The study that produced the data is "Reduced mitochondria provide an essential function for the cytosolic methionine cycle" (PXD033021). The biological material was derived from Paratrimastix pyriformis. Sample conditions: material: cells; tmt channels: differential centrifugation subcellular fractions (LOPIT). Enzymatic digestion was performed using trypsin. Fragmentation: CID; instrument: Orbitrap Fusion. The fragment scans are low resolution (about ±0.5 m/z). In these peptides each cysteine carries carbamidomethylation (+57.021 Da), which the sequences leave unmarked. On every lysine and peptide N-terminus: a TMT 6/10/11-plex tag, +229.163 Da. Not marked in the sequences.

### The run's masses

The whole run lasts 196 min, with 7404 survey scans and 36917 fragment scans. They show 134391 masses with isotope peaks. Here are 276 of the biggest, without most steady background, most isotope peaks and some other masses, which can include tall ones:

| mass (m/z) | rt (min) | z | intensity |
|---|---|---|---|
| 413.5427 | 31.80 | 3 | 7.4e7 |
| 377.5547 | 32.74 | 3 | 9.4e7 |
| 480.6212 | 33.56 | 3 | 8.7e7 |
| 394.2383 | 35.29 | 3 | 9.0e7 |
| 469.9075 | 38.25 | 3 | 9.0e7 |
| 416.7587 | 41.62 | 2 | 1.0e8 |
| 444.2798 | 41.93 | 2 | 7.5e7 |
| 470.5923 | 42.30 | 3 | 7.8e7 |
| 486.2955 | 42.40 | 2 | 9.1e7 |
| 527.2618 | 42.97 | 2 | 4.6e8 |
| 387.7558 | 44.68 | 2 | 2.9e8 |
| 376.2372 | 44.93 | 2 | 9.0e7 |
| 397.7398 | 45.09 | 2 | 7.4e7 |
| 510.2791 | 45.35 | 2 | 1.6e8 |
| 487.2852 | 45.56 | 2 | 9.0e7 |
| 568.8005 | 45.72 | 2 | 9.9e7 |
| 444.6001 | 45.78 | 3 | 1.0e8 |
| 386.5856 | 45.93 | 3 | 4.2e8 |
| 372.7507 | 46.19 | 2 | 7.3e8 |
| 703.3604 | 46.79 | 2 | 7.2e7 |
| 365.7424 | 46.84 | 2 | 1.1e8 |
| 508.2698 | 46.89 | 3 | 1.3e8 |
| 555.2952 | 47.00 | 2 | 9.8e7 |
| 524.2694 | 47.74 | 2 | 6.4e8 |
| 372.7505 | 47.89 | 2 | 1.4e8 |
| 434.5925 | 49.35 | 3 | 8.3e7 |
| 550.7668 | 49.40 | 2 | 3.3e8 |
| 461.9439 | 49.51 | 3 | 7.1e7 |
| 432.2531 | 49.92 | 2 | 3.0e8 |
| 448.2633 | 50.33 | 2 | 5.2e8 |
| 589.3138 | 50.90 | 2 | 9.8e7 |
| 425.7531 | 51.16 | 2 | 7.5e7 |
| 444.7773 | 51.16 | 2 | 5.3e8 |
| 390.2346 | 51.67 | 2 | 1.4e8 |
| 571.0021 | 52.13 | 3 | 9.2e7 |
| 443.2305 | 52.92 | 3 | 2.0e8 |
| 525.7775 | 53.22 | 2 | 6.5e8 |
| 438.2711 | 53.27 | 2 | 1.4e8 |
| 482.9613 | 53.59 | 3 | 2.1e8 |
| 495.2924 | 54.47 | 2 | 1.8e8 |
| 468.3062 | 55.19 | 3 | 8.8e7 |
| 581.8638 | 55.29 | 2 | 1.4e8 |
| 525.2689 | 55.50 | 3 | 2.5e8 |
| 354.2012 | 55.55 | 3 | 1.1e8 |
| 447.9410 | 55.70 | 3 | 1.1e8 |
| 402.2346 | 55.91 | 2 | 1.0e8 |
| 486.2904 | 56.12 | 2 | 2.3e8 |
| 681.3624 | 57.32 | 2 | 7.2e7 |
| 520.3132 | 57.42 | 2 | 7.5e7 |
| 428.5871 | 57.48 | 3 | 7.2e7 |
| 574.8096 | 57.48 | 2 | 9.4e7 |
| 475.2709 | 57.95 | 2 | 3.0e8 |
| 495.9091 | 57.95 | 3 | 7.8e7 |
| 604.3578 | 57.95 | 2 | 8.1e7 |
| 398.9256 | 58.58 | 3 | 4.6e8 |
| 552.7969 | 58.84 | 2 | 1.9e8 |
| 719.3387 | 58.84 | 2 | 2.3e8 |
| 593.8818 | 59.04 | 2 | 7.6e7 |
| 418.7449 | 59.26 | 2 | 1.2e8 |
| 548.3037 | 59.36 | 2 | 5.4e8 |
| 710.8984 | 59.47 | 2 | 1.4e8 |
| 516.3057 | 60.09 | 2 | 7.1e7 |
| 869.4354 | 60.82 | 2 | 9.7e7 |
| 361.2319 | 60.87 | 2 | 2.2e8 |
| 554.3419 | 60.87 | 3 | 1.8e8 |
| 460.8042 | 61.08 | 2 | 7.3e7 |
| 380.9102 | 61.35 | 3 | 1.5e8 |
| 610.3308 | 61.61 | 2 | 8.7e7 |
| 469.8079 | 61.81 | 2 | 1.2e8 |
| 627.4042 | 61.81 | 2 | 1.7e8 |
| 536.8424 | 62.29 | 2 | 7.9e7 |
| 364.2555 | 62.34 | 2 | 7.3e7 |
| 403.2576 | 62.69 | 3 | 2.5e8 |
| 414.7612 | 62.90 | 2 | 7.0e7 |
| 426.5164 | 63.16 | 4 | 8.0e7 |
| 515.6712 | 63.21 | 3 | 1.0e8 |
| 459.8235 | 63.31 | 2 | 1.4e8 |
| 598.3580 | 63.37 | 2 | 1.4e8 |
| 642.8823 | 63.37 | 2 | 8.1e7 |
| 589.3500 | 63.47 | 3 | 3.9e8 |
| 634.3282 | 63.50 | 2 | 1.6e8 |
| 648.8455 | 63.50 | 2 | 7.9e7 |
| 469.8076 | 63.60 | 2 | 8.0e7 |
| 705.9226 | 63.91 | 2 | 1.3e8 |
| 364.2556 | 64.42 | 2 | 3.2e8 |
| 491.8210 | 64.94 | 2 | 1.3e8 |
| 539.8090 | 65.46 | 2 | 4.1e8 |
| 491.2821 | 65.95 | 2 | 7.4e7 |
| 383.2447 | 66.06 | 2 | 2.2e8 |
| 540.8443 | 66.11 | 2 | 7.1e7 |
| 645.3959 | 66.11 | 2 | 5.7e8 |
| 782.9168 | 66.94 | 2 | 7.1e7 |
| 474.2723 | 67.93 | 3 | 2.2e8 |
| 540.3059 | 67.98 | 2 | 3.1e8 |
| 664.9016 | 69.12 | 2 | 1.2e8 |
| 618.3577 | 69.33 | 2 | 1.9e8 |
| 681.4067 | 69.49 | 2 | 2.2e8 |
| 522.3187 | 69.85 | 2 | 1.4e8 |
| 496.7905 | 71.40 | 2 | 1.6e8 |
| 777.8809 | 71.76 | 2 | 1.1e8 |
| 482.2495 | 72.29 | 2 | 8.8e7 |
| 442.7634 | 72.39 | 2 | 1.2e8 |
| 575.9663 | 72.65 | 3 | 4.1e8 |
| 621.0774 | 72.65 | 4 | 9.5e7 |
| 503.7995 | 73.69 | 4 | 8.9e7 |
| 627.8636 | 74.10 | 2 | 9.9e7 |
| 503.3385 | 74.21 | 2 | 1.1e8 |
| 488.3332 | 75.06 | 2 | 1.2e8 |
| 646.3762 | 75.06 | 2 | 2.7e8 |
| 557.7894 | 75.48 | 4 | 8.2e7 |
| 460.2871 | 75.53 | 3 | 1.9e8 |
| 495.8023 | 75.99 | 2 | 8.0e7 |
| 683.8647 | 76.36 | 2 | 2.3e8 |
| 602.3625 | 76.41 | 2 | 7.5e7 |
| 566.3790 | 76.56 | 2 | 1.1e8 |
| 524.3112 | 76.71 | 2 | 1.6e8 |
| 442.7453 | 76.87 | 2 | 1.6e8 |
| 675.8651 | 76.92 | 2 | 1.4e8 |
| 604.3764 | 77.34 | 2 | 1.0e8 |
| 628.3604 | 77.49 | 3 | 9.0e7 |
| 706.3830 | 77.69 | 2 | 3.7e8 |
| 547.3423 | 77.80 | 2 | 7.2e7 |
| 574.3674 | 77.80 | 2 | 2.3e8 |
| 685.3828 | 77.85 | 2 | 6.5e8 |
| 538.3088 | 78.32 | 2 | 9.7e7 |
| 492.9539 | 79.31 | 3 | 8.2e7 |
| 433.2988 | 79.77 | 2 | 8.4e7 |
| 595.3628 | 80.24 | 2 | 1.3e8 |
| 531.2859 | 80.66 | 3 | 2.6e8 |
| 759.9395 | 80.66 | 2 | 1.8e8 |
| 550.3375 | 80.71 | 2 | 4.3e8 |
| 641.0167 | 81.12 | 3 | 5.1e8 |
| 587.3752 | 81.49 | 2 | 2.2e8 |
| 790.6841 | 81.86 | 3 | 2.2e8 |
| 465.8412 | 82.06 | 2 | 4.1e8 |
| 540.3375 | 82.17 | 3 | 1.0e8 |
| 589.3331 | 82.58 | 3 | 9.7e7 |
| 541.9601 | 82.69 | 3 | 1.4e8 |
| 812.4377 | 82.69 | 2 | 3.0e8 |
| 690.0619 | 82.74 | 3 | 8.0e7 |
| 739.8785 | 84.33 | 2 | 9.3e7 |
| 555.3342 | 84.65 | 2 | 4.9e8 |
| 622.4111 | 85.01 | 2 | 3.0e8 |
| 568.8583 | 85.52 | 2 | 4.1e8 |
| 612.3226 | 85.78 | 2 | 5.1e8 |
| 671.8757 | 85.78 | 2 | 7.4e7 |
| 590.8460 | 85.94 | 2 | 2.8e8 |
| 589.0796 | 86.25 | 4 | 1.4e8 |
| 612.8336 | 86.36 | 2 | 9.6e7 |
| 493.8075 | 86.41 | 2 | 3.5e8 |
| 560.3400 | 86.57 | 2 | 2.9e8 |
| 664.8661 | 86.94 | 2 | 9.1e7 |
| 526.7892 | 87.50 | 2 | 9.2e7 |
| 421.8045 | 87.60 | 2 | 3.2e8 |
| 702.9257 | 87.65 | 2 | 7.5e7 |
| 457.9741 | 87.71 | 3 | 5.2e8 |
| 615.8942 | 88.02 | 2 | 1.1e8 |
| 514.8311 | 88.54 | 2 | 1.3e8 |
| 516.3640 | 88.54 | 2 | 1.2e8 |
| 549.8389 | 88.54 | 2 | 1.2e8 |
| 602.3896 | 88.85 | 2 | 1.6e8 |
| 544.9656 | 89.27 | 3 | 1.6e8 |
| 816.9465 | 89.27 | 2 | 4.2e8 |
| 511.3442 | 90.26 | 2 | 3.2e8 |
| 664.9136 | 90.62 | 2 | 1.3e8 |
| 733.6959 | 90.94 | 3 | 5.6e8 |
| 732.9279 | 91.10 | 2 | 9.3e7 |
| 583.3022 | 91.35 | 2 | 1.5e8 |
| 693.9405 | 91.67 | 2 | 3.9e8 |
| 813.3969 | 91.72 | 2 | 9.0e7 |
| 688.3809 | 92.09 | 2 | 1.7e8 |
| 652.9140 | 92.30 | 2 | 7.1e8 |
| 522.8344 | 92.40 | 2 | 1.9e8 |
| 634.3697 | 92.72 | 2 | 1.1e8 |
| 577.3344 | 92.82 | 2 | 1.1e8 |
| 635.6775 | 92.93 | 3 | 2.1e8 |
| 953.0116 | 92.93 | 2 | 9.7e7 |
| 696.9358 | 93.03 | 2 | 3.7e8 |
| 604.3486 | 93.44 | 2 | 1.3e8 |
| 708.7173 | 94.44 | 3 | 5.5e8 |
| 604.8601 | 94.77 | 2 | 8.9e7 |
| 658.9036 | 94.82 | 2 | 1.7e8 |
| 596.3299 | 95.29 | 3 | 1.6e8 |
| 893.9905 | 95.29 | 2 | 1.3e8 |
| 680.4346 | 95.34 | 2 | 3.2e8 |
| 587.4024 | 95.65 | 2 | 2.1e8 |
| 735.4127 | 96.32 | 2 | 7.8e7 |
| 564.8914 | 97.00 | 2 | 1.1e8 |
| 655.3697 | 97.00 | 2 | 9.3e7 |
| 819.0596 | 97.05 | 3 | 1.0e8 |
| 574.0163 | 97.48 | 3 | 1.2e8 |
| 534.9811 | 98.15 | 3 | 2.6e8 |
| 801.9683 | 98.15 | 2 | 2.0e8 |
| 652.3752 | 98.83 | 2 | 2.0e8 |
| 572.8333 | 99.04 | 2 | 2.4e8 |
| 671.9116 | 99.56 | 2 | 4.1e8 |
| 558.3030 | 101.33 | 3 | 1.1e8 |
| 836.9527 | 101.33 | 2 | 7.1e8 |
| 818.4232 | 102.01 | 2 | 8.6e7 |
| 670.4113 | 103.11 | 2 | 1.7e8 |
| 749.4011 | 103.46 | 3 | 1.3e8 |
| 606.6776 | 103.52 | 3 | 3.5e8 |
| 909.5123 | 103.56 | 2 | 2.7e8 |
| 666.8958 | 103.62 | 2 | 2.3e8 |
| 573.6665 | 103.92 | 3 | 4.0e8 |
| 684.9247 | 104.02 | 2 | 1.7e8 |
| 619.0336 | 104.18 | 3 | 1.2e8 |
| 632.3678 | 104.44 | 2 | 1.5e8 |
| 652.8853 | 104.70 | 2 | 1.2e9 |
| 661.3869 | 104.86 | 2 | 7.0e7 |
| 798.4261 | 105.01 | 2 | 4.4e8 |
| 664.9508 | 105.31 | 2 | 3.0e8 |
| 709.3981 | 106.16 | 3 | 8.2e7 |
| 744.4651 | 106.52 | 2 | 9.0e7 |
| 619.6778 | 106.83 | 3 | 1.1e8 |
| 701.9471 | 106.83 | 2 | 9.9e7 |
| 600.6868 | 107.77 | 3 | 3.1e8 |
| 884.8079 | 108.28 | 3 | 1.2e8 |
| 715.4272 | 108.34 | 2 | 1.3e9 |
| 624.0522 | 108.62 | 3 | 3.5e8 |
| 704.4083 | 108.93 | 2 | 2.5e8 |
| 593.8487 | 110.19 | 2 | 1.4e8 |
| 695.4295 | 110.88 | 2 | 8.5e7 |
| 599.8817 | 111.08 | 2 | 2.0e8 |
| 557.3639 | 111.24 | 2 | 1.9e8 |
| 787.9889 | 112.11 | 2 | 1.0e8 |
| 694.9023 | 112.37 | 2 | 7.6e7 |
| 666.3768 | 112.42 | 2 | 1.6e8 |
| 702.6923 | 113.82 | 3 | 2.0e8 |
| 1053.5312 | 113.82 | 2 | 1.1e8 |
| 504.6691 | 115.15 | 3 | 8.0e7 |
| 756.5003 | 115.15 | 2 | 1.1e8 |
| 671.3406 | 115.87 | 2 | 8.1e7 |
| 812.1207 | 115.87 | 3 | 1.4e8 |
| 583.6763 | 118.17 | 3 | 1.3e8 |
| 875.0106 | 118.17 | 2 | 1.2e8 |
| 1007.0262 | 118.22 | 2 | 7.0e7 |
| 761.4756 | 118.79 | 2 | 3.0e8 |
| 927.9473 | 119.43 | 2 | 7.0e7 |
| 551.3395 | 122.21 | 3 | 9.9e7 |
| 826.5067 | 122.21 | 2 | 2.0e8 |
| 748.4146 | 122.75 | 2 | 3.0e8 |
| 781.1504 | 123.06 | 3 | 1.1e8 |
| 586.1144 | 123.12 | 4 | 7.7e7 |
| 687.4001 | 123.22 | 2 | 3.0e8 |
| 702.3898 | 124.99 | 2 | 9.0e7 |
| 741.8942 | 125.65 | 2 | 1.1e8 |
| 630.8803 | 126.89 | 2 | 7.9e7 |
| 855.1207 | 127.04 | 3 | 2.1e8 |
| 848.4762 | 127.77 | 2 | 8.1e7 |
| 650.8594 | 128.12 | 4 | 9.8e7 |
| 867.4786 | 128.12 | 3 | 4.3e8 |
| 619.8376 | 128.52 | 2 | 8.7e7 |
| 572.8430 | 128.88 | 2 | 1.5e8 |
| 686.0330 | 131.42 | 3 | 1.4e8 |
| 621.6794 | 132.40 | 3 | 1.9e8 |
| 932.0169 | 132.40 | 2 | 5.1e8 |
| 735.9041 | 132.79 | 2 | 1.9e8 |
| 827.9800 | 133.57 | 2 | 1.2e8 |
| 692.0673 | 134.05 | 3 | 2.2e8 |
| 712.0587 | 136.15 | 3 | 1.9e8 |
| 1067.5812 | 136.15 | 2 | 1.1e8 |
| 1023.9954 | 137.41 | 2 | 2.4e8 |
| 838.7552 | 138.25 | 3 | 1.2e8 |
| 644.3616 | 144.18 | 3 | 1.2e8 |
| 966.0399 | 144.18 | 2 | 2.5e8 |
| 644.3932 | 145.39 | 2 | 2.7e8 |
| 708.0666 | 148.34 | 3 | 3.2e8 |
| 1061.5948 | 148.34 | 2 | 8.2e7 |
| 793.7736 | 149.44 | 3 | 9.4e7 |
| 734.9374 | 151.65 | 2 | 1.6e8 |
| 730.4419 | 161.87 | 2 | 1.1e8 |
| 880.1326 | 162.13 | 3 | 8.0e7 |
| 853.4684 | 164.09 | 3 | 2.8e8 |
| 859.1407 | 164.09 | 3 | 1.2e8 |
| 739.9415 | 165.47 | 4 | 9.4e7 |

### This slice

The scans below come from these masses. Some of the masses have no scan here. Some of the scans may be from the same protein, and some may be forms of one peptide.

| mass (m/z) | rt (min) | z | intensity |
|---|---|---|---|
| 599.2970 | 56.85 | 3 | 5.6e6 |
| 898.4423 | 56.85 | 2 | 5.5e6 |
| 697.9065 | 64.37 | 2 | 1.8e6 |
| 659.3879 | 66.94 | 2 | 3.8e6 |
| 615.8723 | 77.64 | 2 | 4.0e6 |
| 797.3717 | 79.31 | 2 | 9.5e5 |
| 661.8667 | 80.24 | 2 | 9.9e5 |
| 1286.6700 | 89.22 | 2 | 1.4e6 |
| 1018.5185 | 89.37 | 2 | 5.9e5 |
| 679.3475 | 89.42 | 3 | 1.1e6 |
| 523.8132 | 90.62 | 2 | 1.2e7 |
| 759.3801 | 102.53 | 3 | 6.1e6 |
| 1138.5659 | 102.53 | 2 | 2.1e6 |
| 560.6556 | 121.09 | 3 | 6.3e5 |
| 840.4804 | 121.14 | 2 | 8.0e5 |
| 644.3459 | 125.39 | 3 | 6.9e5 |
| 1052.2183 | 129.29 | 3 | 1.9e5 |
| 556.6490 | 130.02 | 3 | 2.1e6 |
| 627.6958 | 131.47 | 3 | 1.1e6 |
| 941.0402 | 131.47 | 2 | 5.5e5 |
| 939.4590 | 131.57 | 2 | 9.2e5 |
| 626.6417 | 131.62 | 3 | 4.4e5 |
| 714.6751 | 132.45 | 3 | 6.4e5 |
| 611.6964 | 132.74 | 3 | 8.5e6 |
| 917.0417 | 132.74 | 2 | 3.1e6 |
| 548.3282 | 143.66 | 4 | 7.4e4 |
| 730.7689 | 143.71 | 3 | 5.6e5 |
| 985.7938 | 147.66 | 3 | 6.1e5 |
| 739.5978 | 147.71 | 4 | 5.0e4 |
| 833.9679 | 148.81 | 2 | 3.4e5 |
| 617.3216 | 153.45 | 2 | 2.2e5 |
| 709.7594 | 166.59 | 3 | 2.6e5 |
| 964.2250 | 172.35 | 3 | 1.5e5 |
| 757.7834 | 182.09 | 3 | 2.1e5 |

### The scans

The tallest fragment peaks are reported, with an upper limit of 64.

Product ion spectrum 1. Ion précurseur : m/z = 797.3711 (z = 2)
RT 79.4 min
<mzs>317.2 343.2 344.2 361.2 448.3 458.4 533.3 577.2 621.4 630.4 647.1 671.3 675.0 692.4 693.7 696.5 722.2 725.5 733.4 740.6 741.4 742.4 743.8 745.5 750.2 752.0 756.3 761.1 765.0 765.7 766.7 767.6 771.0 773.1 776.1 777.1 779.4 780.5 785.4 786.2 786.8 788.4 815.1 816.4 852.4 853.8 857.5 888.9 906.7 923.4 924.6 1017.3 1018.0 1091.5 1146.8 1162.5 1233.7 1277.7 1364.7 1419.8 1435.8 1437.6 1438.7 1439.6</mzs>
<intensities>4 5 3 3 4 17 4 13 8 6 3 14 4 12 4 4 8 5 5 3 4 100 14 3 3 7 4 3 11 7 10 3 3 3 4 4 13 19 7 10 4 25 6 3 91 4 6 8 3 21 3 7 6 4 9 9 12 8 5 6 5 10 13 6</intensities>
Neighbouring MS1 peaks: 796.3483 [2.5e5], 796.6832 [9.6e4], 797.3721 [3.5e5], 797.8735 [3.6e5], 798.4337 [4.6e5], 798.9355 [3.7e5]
Assignments:
361.2: y2
671.3: y6
742.4: y7
857.5: y8
1017.3: y9
1146.8: y10
1277.7: y11
317.2: b1
448.3: b2
577.2: b3
852.4: b5
923.4: b6
1091.5: b8
1162.5: b9
1233.7: b10
1419.8: b11
343.2: y2-H2O
725.5: y7-NH3
788.4: parent-H2O(2+)
924.6: b6 iso1
Possible identities: {"SMECDAPAAAWR": "secure, 99%"}

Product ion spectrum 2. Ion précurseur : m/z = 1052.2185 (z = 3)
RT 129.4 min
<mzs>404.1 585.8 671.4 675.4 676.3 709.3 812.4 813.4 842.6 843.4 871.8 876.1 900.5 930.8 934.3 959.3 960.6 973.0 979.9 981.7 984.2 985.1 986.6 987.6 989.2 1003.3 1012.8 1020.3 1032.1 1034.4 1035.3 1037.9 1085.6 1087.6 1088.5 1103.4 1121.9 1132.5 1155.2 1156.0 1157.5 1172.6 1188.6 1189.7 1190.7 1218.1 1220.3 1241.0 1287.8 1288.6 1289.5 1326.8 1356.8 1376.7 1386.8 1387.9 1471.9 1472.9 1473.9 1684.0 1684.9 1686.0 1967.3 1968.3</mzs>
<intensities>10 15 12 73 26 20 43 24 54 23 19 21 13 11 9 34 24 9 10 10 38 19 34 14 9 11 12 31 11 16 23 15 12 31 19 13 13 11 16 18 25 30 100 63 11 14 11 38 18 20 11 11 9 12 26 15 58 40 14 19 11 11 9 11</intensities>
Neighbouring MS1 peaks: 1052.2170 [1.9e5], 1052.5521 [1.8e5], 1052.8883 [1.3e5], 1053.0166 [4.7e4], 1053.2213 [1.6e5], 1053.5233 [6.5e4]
Assignments:
675.4: y6
812.4: y7
959.3: y8
1287.8: y11
1386.8: y12
1684.0: y15
842.6: y15(2+)
900.5: y16(2+)
1085.6: y20(2+)
1376.7: y26(2+)
404.1: b2
671.4: b5
986.6: b8
1356.8: b12
1471.9: b13
1172.6: b21(2+)
1241.0: b22(2+)
876.1: b16-H2O(2+)
984.2: y18(2+) or b18(2+)
1034.4: y19(2+) or b19(2+)
1087.6: y9 or b9
1188.6: y10 or b10
676.3: y6 iso1
813.4: y7 iso1
987.6: b8 iso1
1387.9: y12 iso1
1472.9: b13 iso1
1684.9: y15 iso1
Possible identities: {"SSPGLTVDTTPADPTVVVTQFHPFNAAR": "secure, 98%"}

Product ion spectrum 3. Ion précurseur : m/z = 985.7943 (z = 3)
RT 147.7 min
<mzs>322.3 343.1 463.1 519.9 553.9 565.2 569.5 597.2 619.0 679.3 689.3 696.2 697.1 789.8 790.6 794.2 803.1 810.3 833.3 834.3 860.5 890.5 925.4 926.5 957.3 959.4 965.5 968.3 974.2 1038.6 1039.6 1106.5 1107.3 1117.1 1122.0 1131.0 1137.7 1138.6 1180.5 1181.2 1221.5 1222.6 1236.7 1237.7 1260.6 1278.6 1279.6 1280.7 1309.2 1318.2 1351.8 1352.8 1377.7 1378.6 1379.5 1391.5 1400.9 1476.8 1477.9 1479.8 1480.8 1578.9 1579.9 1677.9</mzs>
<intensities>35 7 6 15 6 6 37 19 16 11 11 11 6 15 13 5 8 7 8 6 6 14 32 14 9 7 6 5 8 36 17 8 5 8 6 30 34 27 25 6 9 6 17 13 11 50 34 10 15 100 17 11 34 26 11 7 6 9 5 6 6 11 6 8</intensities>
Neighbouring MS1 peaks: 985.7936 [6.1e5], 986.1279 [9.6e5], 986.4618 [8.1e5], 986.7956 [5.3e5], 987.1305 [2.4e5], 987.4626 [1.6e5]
Assignments:
322.3: y2
597.2: y4
890.5: y7
1106.5: y9
553.9: y9(2+)
1221.5: y10
1278.6: y11
1377.7: y12
689.3: y12(2+)
1476.8: y13
803.1: y14(2+)
860.5: y15(2+)
959.4: y17(2+)
810.3: b5
1038.6: b7
519.9: b7(2+)
1137.7: b8
569.5: b8(2+)
1236.7: b9
619.0: b9(2+)
1351.8: b10
1479.8: b11
1578.9: b12
789.8: b12(2+)
1677.9: b13
1180.5: b20(2+)
1391.5: b23(2+)
794.2: y14-H2O(2+)
974.2: b16-H2O(2+)
925.4: b15(2+) or b6
1039.6: b7 iso1
1107.3: y9 iso1
1138.6: b8 iso1
1222.6: y10 iso1
1237.7: b9 iso1
1279.6: y11 iso1
1352.8: b10 iso1
1378.6: y12 iso1
1477.9: y13 iso1
1480.8: b11 iso1
1579.9: b12 iso1
Possible identities: {"GFMNMDLVVDQVVGDDTGHVCDFR": "secure, 99%"}

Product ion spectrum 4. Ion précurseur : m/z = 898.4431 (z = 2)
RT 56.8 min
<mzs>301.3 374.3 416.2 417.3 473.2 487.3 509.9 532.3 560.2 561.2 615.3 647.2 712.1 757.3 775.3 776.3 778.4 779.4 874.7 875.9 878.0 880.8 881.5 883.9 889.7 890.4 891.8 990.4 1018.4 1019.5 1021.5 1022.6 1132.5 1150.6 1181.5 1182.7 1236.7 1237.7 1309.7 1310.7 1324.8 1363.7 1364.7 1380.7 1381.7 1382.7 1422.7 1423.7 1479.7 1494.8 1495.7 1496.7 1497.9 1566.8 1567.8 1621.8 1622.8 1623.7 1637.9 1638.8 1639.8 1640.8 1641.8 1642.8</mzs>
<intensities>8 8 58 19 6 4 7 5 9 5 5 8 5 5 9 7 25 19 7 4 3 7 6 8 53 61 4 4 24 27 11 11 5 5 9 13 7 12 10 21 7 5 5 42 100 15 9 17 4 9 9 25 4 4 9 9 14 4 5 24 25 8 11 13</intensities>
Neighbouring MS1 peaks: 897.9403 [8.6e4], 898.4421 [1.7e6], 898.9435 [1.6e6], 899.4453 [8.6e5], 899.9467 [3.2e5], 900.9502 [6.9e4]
Assignments:
374.3: y3
487.3: y4
615.3: y5
778.4: y6
1021.5: y8
1236.7: y10
1380.7: y12
1495.7: y13
301.3: b1
416.2: b2
473.2: b3
560.2: b4
647.2: b5
775.3: b6
1018.4: b8
1181.5: b9
1309.7: b10
1422.7: b11
1621.8: b13
1132.5: y9-NH3
1363.7: y12-NH3
757.3: b6-H2O
532.3: a4
990.4: a8
889.7: parent-H2O(2+)
417.3: b2 iso1
1364.7: y12-NH3 iso1
Possible identities: {"ADGSSQNEYQIAQR": "secure, 99%"}

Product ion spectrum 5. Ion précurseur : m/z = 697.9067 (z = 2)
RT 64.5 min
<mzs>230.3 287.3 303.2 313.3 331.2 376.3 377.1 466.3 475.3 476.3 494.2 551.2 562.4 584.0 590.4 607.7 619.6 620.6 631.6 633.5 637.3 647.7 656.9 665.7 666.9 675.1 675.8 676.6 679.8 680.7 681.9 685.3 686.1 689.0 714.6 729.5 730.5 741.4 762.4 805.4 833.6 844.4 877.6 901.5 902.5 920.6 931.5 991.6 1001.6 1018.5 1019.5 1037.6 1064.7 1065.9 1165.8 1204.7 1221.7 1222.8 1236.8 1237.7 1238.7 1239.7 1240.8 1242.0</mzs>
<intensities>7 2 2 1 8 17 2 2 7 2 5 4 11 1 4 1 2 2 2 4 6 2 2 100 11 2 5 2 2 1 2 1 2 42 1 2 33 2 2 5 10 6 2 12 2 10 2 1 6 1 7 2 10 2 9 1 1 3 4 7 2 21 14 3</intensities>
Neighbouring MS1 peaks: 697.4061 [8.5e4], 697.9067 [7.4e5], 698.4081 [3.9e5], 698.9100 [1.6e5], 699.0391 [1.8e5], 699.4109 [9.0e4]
Assignments:
376.3: y1
475.3: y2
562.4: y3
633.5: y4
730.5: y5
844.4: y6
901.5: y7
1064.7: y8
331.2: b1
494.2: b2
551.2: b3
665.7: b4
762.4: b5
833.6: b6
920.6: b7
1019.5: b8
1001.6: b8-H2O
466.3: a2
637.3: a4
805.4: a6
689.0: parent-H2O(2+)
377.1: y1 iso1
Possible identities: {"TYGNPASVK": "secure, 99%"}

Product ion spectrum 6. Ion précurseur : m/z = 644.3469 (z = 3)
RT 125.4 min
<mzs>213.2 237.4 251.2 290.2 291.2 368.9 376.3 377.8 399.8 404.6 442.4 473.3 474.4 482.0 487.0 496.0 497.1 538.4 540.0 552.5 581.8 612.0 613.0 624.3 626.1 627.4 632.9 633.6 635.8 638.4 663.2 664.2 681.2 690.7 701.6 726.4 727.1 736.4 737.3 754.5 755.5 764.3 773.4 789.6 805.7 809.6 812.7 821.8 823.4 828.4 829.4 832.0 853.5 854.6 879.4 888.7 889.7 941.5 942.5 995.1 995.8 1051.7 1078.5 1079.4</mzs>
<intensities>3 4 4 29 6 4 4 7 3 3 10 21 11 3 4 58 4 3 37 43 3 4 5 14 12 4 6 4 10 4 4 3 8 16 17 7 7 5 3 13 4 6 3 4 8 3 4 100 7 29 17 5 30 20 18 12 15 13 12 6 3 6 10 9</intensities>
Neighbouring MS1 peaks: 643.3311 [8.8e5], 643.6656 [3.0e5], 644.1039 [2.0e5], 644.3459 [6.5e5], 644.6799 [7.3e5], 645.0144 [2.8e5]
Assignments:
290.2: y2
681.2: y5
828.4: y6
941.5: y7
1078.5: y8
540.0: y8(2+)
442.4: b2
754.5: b5
853.5: b6
496.0: b7(2+)
552.5: b8(2+)
626.1: b9(2+)
690.7: b10(2+)
821.8: b12(2+)
879.4: b13(2+)
663.2: y5-H2O
755.5: b5 iso1
829.4: y6 iso1
854.6: b6 iso1
1079.4: y8 iso1
Possible identities: {"LVPNTVHLFEFDDR": "secure, 99%"}

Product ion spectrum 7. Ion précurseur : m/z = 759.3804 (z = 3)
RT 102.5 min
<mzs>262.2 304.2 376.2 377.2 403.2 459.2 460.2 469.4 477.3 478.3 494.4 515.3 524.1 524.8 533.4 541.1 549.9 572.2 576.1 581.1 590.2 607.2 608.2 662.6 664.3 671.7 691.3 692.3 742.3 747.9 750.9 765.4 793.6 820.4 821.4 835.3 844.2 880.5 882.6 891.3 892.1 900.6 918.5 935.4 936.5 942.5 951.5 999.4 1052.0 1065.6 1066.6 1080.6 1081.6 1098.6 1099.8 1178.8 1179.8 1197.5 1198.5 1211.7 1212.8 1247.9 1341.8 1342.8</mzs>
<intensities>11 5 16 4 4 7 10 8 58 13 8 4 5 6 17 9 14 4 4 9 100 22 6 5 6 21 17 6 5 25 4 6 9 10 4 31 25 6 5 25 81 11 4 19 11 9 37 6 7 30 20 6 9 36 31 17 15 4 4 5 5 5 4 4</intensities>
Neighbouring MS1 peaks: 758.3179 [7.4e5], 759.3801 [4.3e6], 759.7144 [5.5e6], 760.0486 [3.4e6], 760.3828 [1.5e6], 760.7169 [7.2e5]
Assignments:
262.2: y2
376.2: y3
477.3: y4
691.3: y6
820.4: y7
935.4: y8
1098.6: y9
549.9: y9(2+)
1211.7: y10
835.3: y15(2+)
892.1: y16(2+)
494.4: b2
664.3: b4
765.4: b5
880.5: b6
1065.6: b8
533.4: b8(2+)
1341.8: b10
671.7: b10(2+)
793.6: b12(2+)
844.2: b13(2+)
900.6: b14(2+)
951.5: b15(2+)
460.2: y4-NH3
572.2: y5-H2O
918.5: y8-NH3
581.1: b9-H2O(2+)
590.2: y5 or b9(2+)
377.2: y3 iso1
478.3: y4 iso1
692.3: y6 iso1
821.4: y7 iso1
936.5: y8 iso1
1066.6: b8 iso1
1099.8: y9 iso1
Possible identities: {"TYIGTDGQIYDETITNSR": "secure, 99%"}

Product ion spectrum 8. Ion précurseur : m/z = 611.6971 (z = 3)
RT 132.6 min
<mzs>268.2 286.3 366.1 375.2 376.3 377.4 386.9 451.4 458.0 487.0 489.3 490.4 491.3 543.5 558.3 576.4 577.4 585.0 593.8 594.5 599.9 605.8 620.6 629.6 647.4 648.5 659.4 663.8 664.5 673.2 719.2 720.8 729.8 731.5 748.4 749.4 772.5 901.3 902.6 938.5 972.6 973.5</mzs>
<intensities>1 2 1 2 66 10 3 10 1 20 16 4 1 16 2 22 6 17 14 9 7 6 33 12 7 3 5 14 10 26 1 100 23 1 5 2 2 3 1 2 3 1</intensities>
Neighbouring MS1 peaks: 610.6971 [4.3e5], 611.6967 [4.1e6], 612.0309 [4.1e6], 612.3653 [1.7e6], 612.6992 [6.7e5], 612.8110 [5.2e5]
Assignments:
376.3: y1
489.3: y2
576.4: y3
647.4: y4
748.4: y5
659.4: b5
772.5: b6
451.4: b7(2+)
972.6: b8
487.0: b8(2+)
543.5: b9(2+)
593.8: b10(2+)
629.6: b11(2+)
673.2: b12(2+)
729.8: b13(2+)
585.0: b10-H2O(2+)
620.6: b11-H2O(2+)
663.8: b12-H2O(2+)
720.8: b13-H2O(2+)
605.8: parent-H2O(3+)
377.4: y1 iso1
490.4: y2 iso1
577.4: y3 iso1
648.5: y4 iso1
749.4: y5 iso1
973.5: b8 iso1
Possible identities: {"AESAALEALTASIK": "secure, 99%"}

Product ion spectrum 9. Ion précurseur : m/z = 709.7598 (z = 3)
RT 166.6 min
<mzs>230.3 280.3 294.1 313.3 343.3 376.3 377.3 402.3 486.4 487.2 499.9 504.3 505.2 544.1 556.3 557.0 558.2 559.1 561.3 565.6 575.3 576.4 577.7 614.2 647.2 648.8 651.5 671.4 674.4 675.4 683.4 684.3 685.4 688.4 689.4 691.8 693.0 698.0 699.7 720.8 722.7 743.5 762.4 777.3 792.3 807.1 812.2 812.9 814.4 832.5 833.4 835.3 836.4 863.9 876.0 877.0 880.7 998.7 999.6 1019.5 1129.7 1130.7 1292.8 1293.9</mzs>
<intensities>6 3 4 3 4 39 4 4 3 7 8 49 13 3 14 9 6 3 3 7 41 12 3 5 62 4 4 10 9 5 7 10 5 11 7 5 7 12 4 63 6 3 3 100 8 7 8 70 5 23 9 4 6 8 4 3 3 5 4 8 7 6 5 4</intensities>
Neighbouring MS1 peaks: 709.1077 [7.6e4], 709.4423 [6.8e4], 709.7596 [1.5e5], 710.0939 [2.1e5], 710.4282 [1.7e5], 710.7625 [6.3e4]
Assignments:
376.3: y1
504.3: y2
575.3: y3
688.4: y4
684.3: y10(2+)
343.3: b1
561.3: b3
674.4: b4
832.5: b6
1129.7: b9
1292.8: b10
647.2: b10(2+)
720.8: b11(2+)
777.3: b12(2+)
812.9: b13(2+)
486.4: y2-H2O
671.4: y4-NH3
743.5: b5-H2O
556.3: y7(2+) or b9-H2O(2+)
377.3: y1 iso1
505.2: y2 iso1
576.4: y3 iso1
833.4: b6 iso1
1130.7: b9 iso1
1293.9: b10 iso1
Possible identities: {"IAFLSAPSLYFLAQK": "secure, 99%"}

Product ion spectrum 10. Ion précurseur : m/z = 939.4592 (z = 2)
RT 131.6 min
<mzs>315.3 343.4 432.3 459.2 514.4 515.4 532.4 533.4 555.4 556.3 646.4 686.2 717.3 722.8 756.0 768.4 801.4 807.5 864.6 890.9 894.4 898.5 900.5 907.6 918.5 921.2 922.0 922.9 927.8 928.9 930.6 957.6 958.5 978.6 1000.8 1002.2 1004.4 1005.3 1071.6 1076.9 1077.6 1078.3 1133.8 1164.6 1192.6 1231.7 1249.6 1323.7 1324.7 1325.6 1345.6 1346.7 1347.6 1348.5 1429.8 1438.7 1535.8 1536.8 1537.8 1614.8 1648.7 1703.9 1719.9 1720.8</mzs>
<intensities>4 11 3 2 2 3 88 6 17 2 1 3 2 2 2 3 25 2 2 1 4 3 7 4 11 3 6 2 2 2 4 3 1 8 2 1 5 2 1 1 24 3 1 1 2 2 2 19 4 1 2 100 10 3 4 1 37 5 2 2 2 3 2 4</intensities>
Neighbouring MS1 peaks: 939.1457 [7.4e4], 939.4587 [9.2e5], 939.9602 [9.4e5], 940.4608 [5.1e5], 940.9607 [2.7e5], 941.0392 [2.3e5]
Assignments:
532.4: y4
807.5: y6
978.6: y9
1077.6: y10
1192.6: y11
1323.7: y12
1535.8: y14
768.4: y14(2+)
343.4: b1
555.4: b3
801.4: b5
900.5: b6
957.6: b7
1071.6: b9
1346.7: b11
1703.9: b14
514.4: y4-H2O
515.4: y4-NH3
315.3: a1
930.6: parent-H2O(2+)
533.4: y4 iso1
556.3: b3 iso1
958.5: b7 iso1
1324.7: y12 iso1
1347.6: b11 iso1
1536.8: y14 iso1
Possible identities: {"LPDMDVGGGCDPFLR": "secure, 99%"}

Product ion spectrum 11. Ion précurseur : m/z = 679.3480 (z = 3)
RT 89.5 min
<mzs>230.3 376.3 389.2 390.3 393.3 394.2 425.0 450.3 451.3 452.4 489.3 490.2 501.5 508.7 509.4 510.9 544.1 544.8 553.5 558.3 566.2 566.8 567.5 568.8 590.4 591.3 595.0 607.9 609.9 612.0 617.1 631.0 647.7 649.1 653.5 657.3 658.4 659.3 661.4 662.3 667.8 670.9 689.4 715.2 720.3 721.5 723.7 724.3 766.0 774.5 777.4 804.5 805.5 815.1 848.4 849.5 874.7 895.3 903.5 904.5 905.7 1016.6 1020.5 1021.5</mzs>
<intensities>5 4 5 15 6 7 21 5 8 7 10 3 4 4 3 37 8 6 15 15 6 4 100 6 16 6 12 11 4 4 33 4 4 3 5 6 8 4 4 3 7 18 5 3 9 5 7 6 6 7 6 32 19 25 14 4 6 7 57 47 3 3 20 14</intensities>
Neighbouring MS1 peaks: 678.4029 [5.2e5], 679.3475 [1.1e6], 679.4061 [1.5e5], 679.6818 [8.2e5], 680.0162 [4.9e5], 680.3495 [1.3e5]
Assignments:
489.3: y4
590.4: y5
689.4: y6
804.5: y7
903.5: y8
1016.6: y9
595.0: y11(2+)
720.3: b5
777.4: b6
848.4: b7
425.0: b7(2+)
1020.5: b9
510.9: b9(2+)
567.5: b10(2+)
617.1: b11(2+)
774.5: b14(2+)
558.3: b10-H2O(2+)
607.9: b11-H2O(2+)
390.3: y3 or b1
815.1: b15-H2O(2+) or y17-H2O(2+)
490.2: y4 iso1
591.3: y5 iso1
721.5: b5 iso1
805.5: y7 iso1
849.5: b7 iso1
1021.5: b9 iso1
Possible identities: {"CTTGAGAN[Deamidated]GIVDVTVTNR": "probable, 90%"}

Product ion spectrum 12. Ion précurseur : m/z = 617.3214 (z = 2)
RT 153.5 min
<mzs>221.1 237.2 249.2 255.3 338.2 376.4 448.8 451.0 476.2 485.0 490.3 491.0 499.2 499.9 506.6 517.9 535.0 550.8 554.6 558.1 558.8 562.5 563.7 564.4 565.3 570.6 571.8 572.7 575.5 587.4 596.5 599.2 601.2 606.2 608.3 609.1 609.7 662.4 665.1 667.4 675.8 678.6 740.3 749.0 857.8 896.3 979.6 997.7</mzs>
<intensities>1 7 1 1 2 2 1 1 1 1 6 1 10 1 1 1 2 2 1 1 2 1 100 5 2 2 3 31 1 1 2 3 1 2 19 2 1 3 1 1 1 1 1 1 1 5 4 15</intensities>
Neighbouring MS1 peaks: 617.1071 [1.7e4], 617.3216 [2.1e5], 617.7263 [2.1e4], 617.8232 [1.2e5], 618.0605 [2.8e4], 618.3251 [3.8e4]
Assignments:
237.2: y2
338.2: y3
572.7: y5
662.4: b4
896.3: b6
997.7: b7
979.6: b7-H2O
608.3: parent-H2O(2+)
Possible identities: {"FVDASFTFA": "secure, 99%"}

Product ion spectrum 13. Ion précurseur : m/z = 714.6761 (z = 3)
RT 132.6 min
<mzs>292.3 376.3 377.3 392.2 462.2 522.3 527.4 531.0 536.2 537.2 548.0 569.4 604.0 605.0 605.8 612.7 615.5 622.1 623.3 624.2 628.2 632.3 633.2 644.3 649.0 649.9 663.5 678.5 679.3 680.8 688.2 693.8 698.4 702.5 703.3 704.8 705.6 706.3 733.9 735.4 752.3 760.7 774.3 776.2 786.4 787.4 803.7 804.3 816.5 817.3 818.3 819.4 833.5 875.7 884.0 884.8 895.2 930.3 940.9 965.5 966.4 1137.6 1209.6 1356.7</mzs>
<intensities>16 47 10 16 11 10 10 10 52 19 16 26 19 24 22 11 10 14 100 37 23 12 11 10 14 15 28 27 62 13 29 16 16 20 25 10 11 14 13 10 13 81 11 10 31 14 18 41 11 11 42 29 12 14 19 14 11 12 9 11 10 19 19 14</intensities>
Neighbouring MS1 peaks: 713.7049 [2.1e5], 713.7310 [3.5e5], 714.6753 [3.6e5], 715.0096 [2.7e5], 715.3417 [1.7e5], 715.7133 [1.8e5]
Assignments:
376.3: y1
536.2: y2
623.3: y3
786.4: y4
462.2: b2
818.3: b5
965.5: b6
548.0: b7(2+)
1209.6: b8
1356.7: b9
679.3: b9(2+)
760.7: b10(2+)
804.3: b11(2+)
884.0: b12(2+)
377.3: y1 iso1
537.2: y2 iso1
624.2: y3 iso1
787.4: y4 iso1
Possible identities: {"TMPCVFEDFYSCK": "secure, 99%"}

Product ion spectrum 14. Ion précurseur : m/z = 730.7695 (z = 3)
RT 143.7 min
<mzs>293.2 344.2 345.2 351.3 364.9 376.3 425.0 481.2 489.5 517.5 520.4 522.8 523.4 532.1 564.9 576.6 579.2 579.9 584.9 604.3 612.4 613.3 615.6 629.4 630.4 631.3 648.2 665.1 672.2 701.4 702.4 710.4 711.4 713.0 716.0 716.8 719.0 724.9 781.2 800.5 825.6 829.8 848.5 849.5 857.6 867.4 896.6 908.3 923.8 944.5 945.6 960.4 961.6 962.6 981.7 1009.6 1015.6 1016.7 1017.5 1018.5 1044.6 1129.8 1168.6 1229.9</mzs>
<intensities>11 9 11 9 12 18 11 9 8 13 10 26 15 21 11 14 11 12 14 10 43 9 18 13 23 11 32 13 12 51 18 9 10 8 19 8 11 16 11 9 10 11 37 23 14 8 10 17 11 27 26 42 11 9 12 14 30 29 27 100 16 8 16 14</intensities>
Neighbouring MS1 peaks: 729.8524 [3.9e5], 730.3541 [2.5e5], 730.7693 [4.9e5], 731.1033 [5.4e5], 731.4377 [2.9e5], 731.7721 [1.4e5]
Assignments:
629.4: y3
364.9: y4(2+)
857.6: y5
944.5: y6
1015.6: y7
564.9: y8(2+)
1229.9: y9
615.6: y9(2+)
672.2: y10(2+)
923.8: y15(2+)
345.2: b1
630.4: b4
701.4: b5
848.5: b6
960.4: b14(2+)
1044.6: b8-H2O
522.8: b8-H2O(2+)
612.4: b4-H2O or y3-NH3
724.9: parent-H2O(3+)
631.3: b4 iso1
702.4: b5 iso1
849.5: b6 iso1
Possible identities: {"DATIAFLTLASEVKPR": "secure, 99%"}

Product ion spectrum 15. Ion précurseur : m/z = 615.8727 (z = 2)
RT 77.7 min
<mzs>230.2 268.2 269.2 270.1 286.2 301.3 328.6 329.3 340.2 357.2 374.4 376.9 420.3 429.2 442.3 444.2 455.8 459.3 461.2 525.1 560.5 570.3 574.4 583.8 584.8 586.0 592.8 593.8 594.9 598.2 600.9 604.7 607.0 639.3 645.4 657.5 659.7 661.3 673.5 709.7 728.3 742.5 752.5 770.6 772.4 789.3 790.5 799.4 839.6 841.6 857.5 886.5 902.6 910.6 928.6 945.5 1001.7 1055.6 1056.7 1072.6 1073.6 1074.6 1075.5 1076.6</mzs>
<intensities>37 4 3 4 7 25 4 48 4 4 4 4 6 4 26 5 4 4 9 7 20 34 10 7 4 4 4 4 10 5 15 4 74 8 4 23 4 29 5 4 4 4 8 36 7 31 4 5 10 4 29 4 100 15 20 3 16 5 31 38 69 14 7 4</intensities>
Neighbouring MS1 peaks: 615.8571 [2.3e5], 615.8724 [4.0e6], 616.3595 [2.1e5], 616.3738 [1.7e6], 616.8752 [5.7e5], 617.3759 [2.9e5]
Assignments:
374.4: y3
461.2: y4
574.4: y5
661.3: y6
789.3: y7
902.6: y8
329.3: b1
442.3: b2
570.3: b3
657.5: b4
770.6: b5
857.5: b6
928.6: b7
1056.7: b8
286.2: y2-NH3
357.2: y3-NH3
444.2: y4-NH3
772.4: y7-NH3
639.3: b4-H2O
752.5: b5-H2O
839.6: b6-H2O
910.6: b7-H2O
301.3: a1
742.5: a5
607.0: parent-H2O(2+)
790.5: y7 iso1
Possible identities: {"VLQSLSAQR": "secure, 99%"}

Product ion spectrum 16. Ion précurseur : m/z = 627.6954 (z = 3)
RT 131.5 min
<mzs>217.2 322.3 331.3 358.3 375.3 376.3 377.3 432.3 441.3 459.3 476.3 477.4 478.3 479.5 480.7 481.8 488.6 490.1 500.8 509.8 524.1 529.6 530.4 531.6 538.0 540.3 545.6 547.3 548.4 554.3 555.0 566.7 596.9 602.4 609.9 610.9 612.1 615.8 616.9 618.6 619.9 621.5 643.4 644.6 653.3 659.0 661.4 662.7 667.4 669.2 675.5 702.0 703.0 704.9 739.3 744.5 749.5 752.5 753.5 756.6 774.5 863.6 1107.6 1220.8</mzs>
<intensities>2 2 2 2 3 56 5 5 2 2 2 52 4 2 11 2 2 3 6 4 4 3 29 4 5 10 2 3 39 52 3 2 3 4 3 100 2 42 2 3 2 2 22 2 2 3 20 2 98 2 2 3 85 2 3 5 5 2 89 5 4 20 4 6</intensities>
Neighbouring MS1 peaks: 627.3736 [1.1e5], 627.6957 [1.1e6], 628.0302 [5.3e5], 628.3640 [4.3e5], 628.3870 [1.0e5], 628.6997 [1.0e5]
Assignments:
376.3: y1
477.4: y2
548.4: y3
661.4: y4
774.5: y5
509.8: y7(2+)
524.1: b2
621.5: b3
749.5: b4
863.6: b5
480.7: b6(2+)
1107.6: b7
554.3: b7(2+)
1220.8: b8
610.9: b8(2+)
667.4: b9(2+)
703.0: b10(2+)
753.5: b11(2+)
358.3: y1-H2O
530.4: y3-H2O
643.4: y4-H2O
756.6: y5-H2O
377.3: y1 iso1
478.3: y2 iso1
531.6: y3-H2O iso1
644.6: y4-H2O iso1
Possible identities: {"YMPQNPFLIATK": "secure, 99%"}

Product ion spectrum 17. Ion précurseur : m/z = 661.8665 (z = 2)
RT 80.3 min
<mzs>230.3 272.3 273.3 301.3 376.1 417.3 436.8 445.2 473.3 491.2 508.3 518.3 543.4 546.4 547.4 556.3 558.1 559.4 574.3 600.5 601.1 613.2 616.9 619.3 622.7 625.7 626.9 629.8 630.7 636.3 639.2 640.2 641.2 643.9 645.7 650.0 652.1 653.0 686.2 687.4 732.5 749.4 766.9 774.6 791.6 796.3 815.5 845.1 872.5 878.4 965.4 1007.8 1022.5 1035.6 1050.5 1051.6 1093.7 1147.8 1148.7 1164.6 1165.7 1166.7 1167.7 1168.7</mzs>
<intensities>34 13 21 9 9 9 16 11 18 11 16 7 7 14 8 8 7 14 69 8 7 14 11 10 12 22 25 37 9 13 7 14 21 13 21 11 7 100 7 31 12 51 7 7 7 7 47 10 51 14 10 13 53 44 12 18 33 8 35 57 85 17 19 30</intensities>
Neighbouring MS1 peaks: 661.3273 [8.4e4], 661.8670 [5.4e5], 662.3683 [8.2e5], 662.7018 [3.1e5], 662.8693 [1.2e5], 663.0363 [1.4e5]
Assignments:
508.3: y4
636.3: y5
749.4: y6
878.4: y7
965.4: y8
1022.5: y9
301.3: b1
445.2: b3
574.3: b4
687.4: b5
815.5: b6
872.5: b7
1035.6: b8
1148.7: b9
491.2: y4-NH3
619.3: y5-NH3
556.3: b4-H2O
273.3: a1
417.3: a3
653.0: parent-H2O(2+)
Possible identities: {"AGSEIQGYLR": "secure, 99%"}

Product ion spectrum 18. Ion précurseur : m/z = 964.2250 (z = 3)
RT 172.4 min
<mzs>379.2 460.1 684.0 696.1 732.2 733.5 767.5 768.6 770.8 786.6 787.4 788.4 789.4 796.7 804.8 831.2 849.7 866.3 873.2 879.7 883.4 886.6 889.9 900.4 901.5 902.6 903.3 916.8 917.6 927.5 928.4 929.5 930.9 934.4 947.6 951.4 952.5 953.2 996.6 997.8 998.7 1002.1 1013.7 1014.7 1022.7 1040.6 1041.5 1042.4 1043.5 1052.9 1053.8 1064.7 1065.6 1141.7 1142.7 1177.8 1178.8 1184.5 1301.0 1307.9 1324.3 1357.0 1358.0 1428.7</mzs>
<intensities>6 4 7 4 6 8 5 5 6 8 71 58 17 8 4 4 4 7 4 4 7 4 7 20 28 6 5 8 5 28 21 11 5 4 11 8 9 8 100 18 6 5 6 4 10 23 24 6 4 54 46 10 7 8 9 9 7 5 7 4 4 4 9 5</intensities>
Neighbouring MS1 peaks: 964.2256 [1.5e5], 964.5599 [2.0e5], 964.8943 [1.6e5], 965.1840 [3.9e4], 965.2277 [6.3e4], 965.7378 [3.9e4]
Assignments:
460.1: y4
787.4: y7
900.4: y8
1013.7: y9
1141.7: y10
927.5: b8
1040.6: b9
1052.9: b20(2+)
883.4: y8-NH3
1142.7: b22-H2O(2+)
928.4: b8 iso1
1014.7: y9 iso1
Possible identities: {"SAANLAAVLPNLVAGSAQLIPTESVVR": "probable, 90%"}

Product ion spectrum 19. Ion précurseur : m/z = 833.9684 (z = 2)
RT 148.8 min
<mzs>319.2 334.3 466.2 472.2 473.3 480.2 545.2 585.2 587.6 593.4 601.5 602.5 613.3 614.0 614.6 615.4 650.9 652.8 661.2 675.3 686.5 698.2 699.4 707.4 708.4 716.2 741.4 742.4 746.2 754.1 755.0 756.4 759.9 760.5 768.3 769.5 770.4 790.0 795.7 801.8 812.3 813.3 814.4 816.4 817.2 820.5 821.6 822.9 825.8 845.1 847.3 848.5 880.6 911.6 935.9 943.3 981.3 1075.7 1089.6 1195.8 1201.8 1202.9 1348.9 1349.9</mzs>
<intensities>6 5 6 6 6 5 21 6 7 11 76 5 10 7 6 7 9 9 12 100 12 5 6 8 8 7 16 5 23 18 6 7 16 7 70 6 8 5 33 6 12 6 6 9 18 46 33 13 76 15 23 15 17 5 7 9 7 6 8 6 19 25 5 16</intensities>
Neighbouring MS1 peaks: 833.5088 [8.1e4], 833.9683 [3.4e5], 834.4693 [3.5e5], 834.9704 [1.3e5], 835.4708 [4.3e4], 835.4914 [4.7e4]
Assignments:
319.2: y2
466.2: y3
847.3: y7
480.2: b2
593.4: b3
707.4: b4
820.5: b5
1201.8: b9
601.5: b9(2+)
1348.9: b10
768.3: b11(2+)
675.3: y5-H2O or b10(2+)
825.8: parent-NH3(2+)
Possible identities: {"IHINLPGNIFWN": "secure, 99%"}

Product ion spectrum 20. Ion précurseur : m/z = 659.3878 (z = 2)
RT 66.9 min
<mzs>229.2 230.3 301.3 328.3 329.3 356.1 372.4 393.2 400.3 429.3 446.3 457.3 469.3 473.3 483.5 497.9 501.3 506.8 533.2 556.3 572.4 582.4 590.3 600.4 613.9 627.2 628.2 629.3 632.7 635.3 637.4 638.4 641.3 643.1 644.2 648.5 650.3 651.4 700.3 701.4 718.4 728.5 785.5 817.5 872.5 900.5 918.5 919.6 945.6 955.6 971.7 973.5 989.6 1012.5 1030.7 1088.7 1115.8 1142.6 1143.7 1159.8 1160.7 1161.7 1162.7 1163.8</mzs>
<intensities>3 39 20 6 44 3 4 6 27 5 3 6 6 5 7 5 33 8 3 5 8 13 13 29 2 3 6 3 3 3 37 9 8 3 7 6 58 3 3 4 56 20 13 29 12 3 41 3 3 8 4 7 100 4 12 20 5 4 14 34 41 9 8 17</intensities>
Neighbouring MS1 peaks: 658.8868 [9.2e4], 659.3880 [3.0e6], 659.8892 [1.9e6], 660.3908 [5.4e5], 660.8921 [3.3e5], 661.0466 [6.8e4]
Assignments:
446.3: y4
533.2: y5
590.3: y6
718.4: y8
817.5: y9
918.5: y10
989.6: y11
329.3: b1
400.3: b2
501.3: b3
600.4: b4
728.5: b6
785.5: b7
872.5: b8
973.5: b9
1030.7: b10
1143.7: b11
328.3: y3-NH3
429.3: y4-NH3
700.3: y8-H2O
701.4: y8-NH3
900.5: y10-H2O
483.5: b3-H2O
582.4: b4-H2O
955.6: b9-H2O
1012.5: b10-H2O
301.3: a1
372.4: a2
473.3: a3
945.6: a9
1115.8: a11
650.3: parent-H2O(2+)
919.6: y10 iso1
Possible identities: {"VATVGAGSTGLR": "secure, 99%"}

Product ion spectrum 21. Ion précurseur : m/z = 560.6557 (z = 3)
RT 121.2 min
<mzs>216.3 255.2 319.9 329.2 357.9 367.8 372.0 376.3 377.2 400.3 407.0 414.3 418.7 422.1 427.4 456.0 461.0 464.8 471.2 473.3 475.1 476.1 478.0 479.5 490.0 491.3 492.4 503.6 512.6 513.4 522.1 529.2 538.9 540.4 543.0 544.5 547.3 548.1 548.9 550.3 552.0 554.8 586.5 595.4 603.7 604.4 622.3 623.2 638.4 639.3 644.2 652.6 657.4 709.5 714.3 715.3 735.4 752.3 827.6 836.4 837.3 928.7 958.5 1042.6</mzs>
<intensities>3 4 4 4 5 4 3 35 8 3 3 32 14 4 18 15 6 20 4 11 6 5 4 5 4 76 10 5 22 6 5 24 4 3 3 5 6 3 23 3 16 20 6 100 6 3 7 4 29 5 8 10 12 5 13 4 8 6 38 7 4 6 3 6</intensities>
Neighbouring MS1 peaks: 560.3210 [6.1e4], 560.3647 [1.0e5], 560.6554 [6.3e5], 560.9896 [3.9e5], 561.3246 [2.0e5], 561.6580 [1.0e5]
Assignments:
376.3: y1
491.3: y2
638.4: y3
752.3: y4
427.4: y5(2+)
657.4: b3
714.3: b4
827.6: b5
414.3: b5(2+)
928.7: b6
464.8: b6(2+)
1042.6: b7
595.4: b8(2+)
473.3: y2-H2O
735.4: y4-NH3
836.4: y5-NH3
456.0: b6-H2O(2+)
554.8: parent-H2O(3+)
377.2: y1 iso1
492.4: y2 iso1
639.3: y3 iso1
715.3: b4 iso1
837.3: y5-NH3 iso1
Possible identities: {"QWIGITNFDK": "secure, 99%"}

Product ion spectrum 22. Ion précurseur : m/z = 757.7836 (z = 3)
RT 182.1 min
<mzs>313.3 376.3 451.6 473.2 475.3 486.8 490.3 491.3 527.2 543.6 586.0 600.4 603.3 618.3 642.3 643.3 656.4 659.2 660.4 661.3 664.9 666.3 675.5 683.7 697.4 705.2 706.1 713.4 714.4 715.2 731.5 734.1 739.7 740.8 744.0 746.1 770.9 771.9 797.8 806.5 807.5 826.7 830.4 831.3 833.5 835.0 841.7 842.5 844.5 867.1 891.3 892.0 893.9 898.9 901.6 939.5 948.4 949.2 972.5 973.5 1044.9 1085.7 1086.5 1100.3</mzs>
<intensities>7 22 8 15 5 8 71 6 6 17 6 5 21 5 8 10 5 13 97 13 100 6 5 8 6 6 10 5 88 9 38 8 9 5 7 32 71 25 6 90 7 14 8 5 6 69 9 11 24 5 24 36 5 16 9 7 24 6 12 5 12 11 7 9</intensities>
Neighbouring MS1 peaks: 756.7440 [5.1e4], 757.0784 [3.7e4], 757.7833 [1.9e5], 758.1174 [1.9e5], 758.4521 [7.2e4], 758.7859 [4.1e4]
Assignments:
376.3: y1
490.3: y2
603.3: y3
660.4: y4
731.5: y5
844.5: y6
830.4: b6
901.6: b7
972.5: b8
1085.7: b9
543.6: b9(2+)
600.4: b10(2+)
664.9: b11(2+)
714.4: b12(2+)
770.9: b13(2+)
806.5: b14(2+)
835.0: b15(2+)
892.0: b16(2+)
948.4: b17(2+)
473.2: y2-NH3
527.2: b3-H2O
939.5: b17-H2O(2+)
491.3: y2 iso1
661.3: y4 iso1
831.3: b6 iso1
973.5: b8 iso1
1086.5: b9 iso1
Possible identities: {"LSDATLAALNEVLAGLNK": "secure, 99%"}

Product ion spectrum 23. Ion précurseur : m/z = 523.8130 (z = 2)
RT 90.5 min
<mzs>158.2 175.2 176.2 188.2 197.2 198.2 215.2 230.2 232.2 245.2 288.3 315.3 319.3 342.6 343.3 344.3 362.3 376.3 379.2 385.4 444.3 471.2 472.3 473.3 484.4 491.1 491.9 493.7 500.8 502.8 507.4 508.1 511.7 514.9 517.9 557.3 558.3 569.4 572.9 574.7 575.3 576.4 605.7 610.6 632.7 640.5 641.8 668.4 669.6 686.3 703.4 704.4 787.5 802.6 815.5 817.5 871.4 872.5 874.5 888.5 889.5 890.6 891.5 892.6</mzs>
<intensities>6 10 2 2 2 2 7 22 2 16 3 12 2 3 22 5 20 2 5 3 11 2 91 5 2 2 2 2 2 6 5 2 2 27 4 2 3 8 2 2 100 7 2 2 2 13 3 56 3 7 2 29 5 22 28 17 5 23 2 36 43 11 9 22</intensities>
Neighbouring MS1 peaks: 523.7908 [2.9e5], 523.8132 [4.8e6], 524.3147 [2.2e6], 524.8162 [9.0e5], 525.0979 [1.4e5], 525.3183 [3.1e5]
Assignments:
175.2: y1
232.2: y2
379.2: y3
575.3: y5
288.3: y5(2+)
704.4: y6
343.3: b1
472.3: b2
569.4: b3
668.4: b4
815.5: b5
872.5: b6
215.2: y2-NH3
558.3: y5-NH3
686.3: y6-H2O
315.3: a1
444.3: a2
787.5: a5
514.9: parent-H2O(2+)
473.3: b2 iso1
576.4: y5 iso1
669.6: b4 iso1
Possible identities: {"LEPVFGR": "secure, 99%"}

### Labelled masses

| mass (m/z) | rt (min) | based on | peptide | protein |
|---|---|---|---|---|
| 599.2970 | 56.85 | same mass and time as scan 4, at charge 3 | ADGSSQNEYQIAQR | SPFH domain/Band 7 family protein (A0ABQ8UNB1) |
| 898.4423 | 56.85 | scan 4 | ADGSSQNEYQIAQR | SPFH domain/Band 7 family protein (A0ABQ8UNB1) |
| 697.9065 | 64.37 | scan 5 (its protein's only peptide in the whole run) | TYGNPASVK | Uncharacterized protein (A0ABQ8UM69) (rests on one peptide) |
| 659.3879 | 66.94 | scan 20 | VATVGAGSTGLR | Phospholipase D (A0ABQ8URV9) |
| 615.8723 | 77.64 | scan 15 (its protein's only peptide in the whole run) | VLQSLSAQR | Membrane carrier 3 (B0F462) (rests on one peptide) |
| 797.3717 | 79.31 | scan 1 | SMECDAPAAAWR | Neopullulanase 2 (A0ABQ8UE99) |
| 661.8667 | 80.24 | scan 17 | AGSEIQGYLR | Growth hormone-regulated TBC protein 1 (A0ABQ8UJ36) |
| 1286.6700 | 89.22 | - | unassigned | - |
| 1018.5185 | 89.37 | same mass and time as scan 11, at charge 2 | CTTGAGAN[Deamidated]GIVDVTVTNR | Phospholipase D (A0ABQ8URV9) |
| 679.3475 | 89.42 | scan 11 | CTTGAGAN[Deamidated]GIVDVTVTNR | Phospholipase D (A0ABQ8URV9) |
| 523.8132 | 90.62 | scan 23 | LEPVFGR | SPFH domain/Band 7 family protein (A0ABQ8UNB1) |
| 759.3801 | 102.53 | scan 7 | TYIGTDGQIYDETITNSR | SPFH domain/Band 7 family protein (A0ABQ8UNB1) |
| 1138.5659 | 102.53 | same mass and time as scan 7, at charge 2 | TYIGTDGQIYDETITNSR | SPFH domain/Band 7 family protein (A0ABQ8UNB1) |
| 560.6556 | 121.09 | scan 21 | QWIGITNFDK | Growth hormone-regulated TBC protein 1 (A0ABQ8UJ36) |
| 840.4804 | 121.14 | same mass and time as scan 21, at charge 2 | QWIGITNFDK | Growth hormone-regulated TBC protein 1 (A0ABQ8UJ36) |
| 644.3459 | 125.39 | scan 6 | LVPNTVHLFEFDDR | N-6 adenine-specific DNA methylase (A0ABQ8UL53) |
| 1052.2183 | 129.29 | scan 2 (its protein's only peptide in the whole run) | SSPGLTVDTTPADPTVVVTQFHPFNAAR | Fibronectin type-III domain-containing protein (A0ABQ8UJH4) (rests on one peptide) |
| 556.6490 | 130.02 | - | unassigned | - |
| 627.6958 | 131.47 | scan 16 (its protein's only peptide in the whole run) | YMPQNPFLIATK | Histone-binding protein RBBP4 (A0ABQ8UKR5) (rests on one peptide) |
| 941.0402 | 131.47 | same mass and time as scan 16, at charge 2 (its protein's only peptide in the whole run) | YMPQNPFLIATK | Histone-binding protein RBBP4 (A0ABQ8UKR5) (rests on one peptide) |
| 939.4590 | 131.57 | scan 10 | LPDMDVGGGCDPFLR | Growth hormone-regulated TBC protein 1 (A0ABQ8UJ36) |
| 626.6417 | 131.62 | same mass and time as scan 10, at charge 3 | LPDMDVGGGCDPFLR | Growth hormone-regulated TBC protein 1 (A0ABQ8UJ36) |
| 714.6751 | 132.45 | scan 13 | TMPCVFEDFYSCK | Ornithine cyclodeaminase (A0ABQ8UAD1) |
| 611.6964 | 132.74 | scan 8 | AESAALEALTASIK | SPFH domain/Band 7 family protein (A0ABQ8UNB1) |
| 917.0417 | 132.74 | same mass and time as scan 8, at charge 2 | AESAALEALTASIK | SPFH domain/Band 7 family protein (A0ABQ8UNB1) |
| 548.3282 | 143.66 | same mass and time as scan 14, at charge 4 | DATIAFLTLASEVKPR | Neopullulanase 2 (A0ABQ8UE99) |
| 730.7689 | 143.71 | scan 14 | DATIAFLTLASEVKPR | Neopullulanase 2 (A0ABQ8UE99) |
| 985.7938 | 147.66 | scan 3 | GFMNMDLVVDQVVGDDTGHVCDFR | Ornithine cyclodeaminase (A0ABQ8UAD1) |
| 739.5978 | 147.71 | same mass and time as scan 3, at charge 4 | GFMNMDLVVDQVVGDDTGHVCDFR | Ornithine cyclodeaminase (A0ABQ8UAD1) |
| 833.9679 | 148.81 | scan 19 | IHINLPGNIFWN | Ornithine cyclodeaminase (A0ABQ8UAD1) |
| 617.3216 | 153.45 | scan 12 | FVDASFTFA | Phospholipase D (A0ABQ8URV9) |
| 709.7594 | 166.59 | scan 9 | IAFLSAPSLYFLAQK | N-6 adenine-specific DNA methylase (A0ABQ8UL53) |
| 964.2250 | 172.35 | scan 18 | SAANLAAVLPNLVAGSAQLIPTESVVR | Phospholipase D (A0ABQ8URV9) |
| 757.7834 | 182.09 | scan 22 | LSDATLAALNEVLAGLNK | N-6 adenine-specific DNA methylase (A0ABQ8UL53) |

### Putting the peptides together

- Scans 1 and 14: 2 peptides of Neopullulanase 2 (PAPYR_9306, A0ABQ8UE99). These scans cover residues 115-126 and 477-492 of its 1003 residues.
- Scans 3, 13 and 19: 3 peptides of Ornithine cyclodeaminase (PAPYR_8564, A0ABQ8UAD1). These scans cover residues 56-80 and 236-259 of its 330 residues.
- Scans 4, 7, 8 and 23: 4 peptides of SPFH domain/Band 7 family protein (PAPYR_3685, A0ABQ8UNB1). These scans cover residues 71-88, 265-292 and 325-331 of its 381 residues.
- Scans 6, 9 and 22: 3 peptides of N-6 adenine-specific DNA methylase (PAPYR_4264, A0ABQ8UL53). These scans cover residues 19-36, 73-87 and 89-102 of its 253 residues.
- Scans 10, 17 and 21: 3 peptides of Growth hormone-regulated TBC protein 1 (PAPYR_4765, A0ABQ8UJ36). These scans cover residues 130-149 and 205-219 of its 1229 residues.
- Scans 11, 12, 18 and 20: 4 peptides of Phospholipase D (PAPYR_1545, A0ABQ8URV9). These scans cover residues 1313-1339, 1989-1997 and 2417-2446 of its 3016 residues.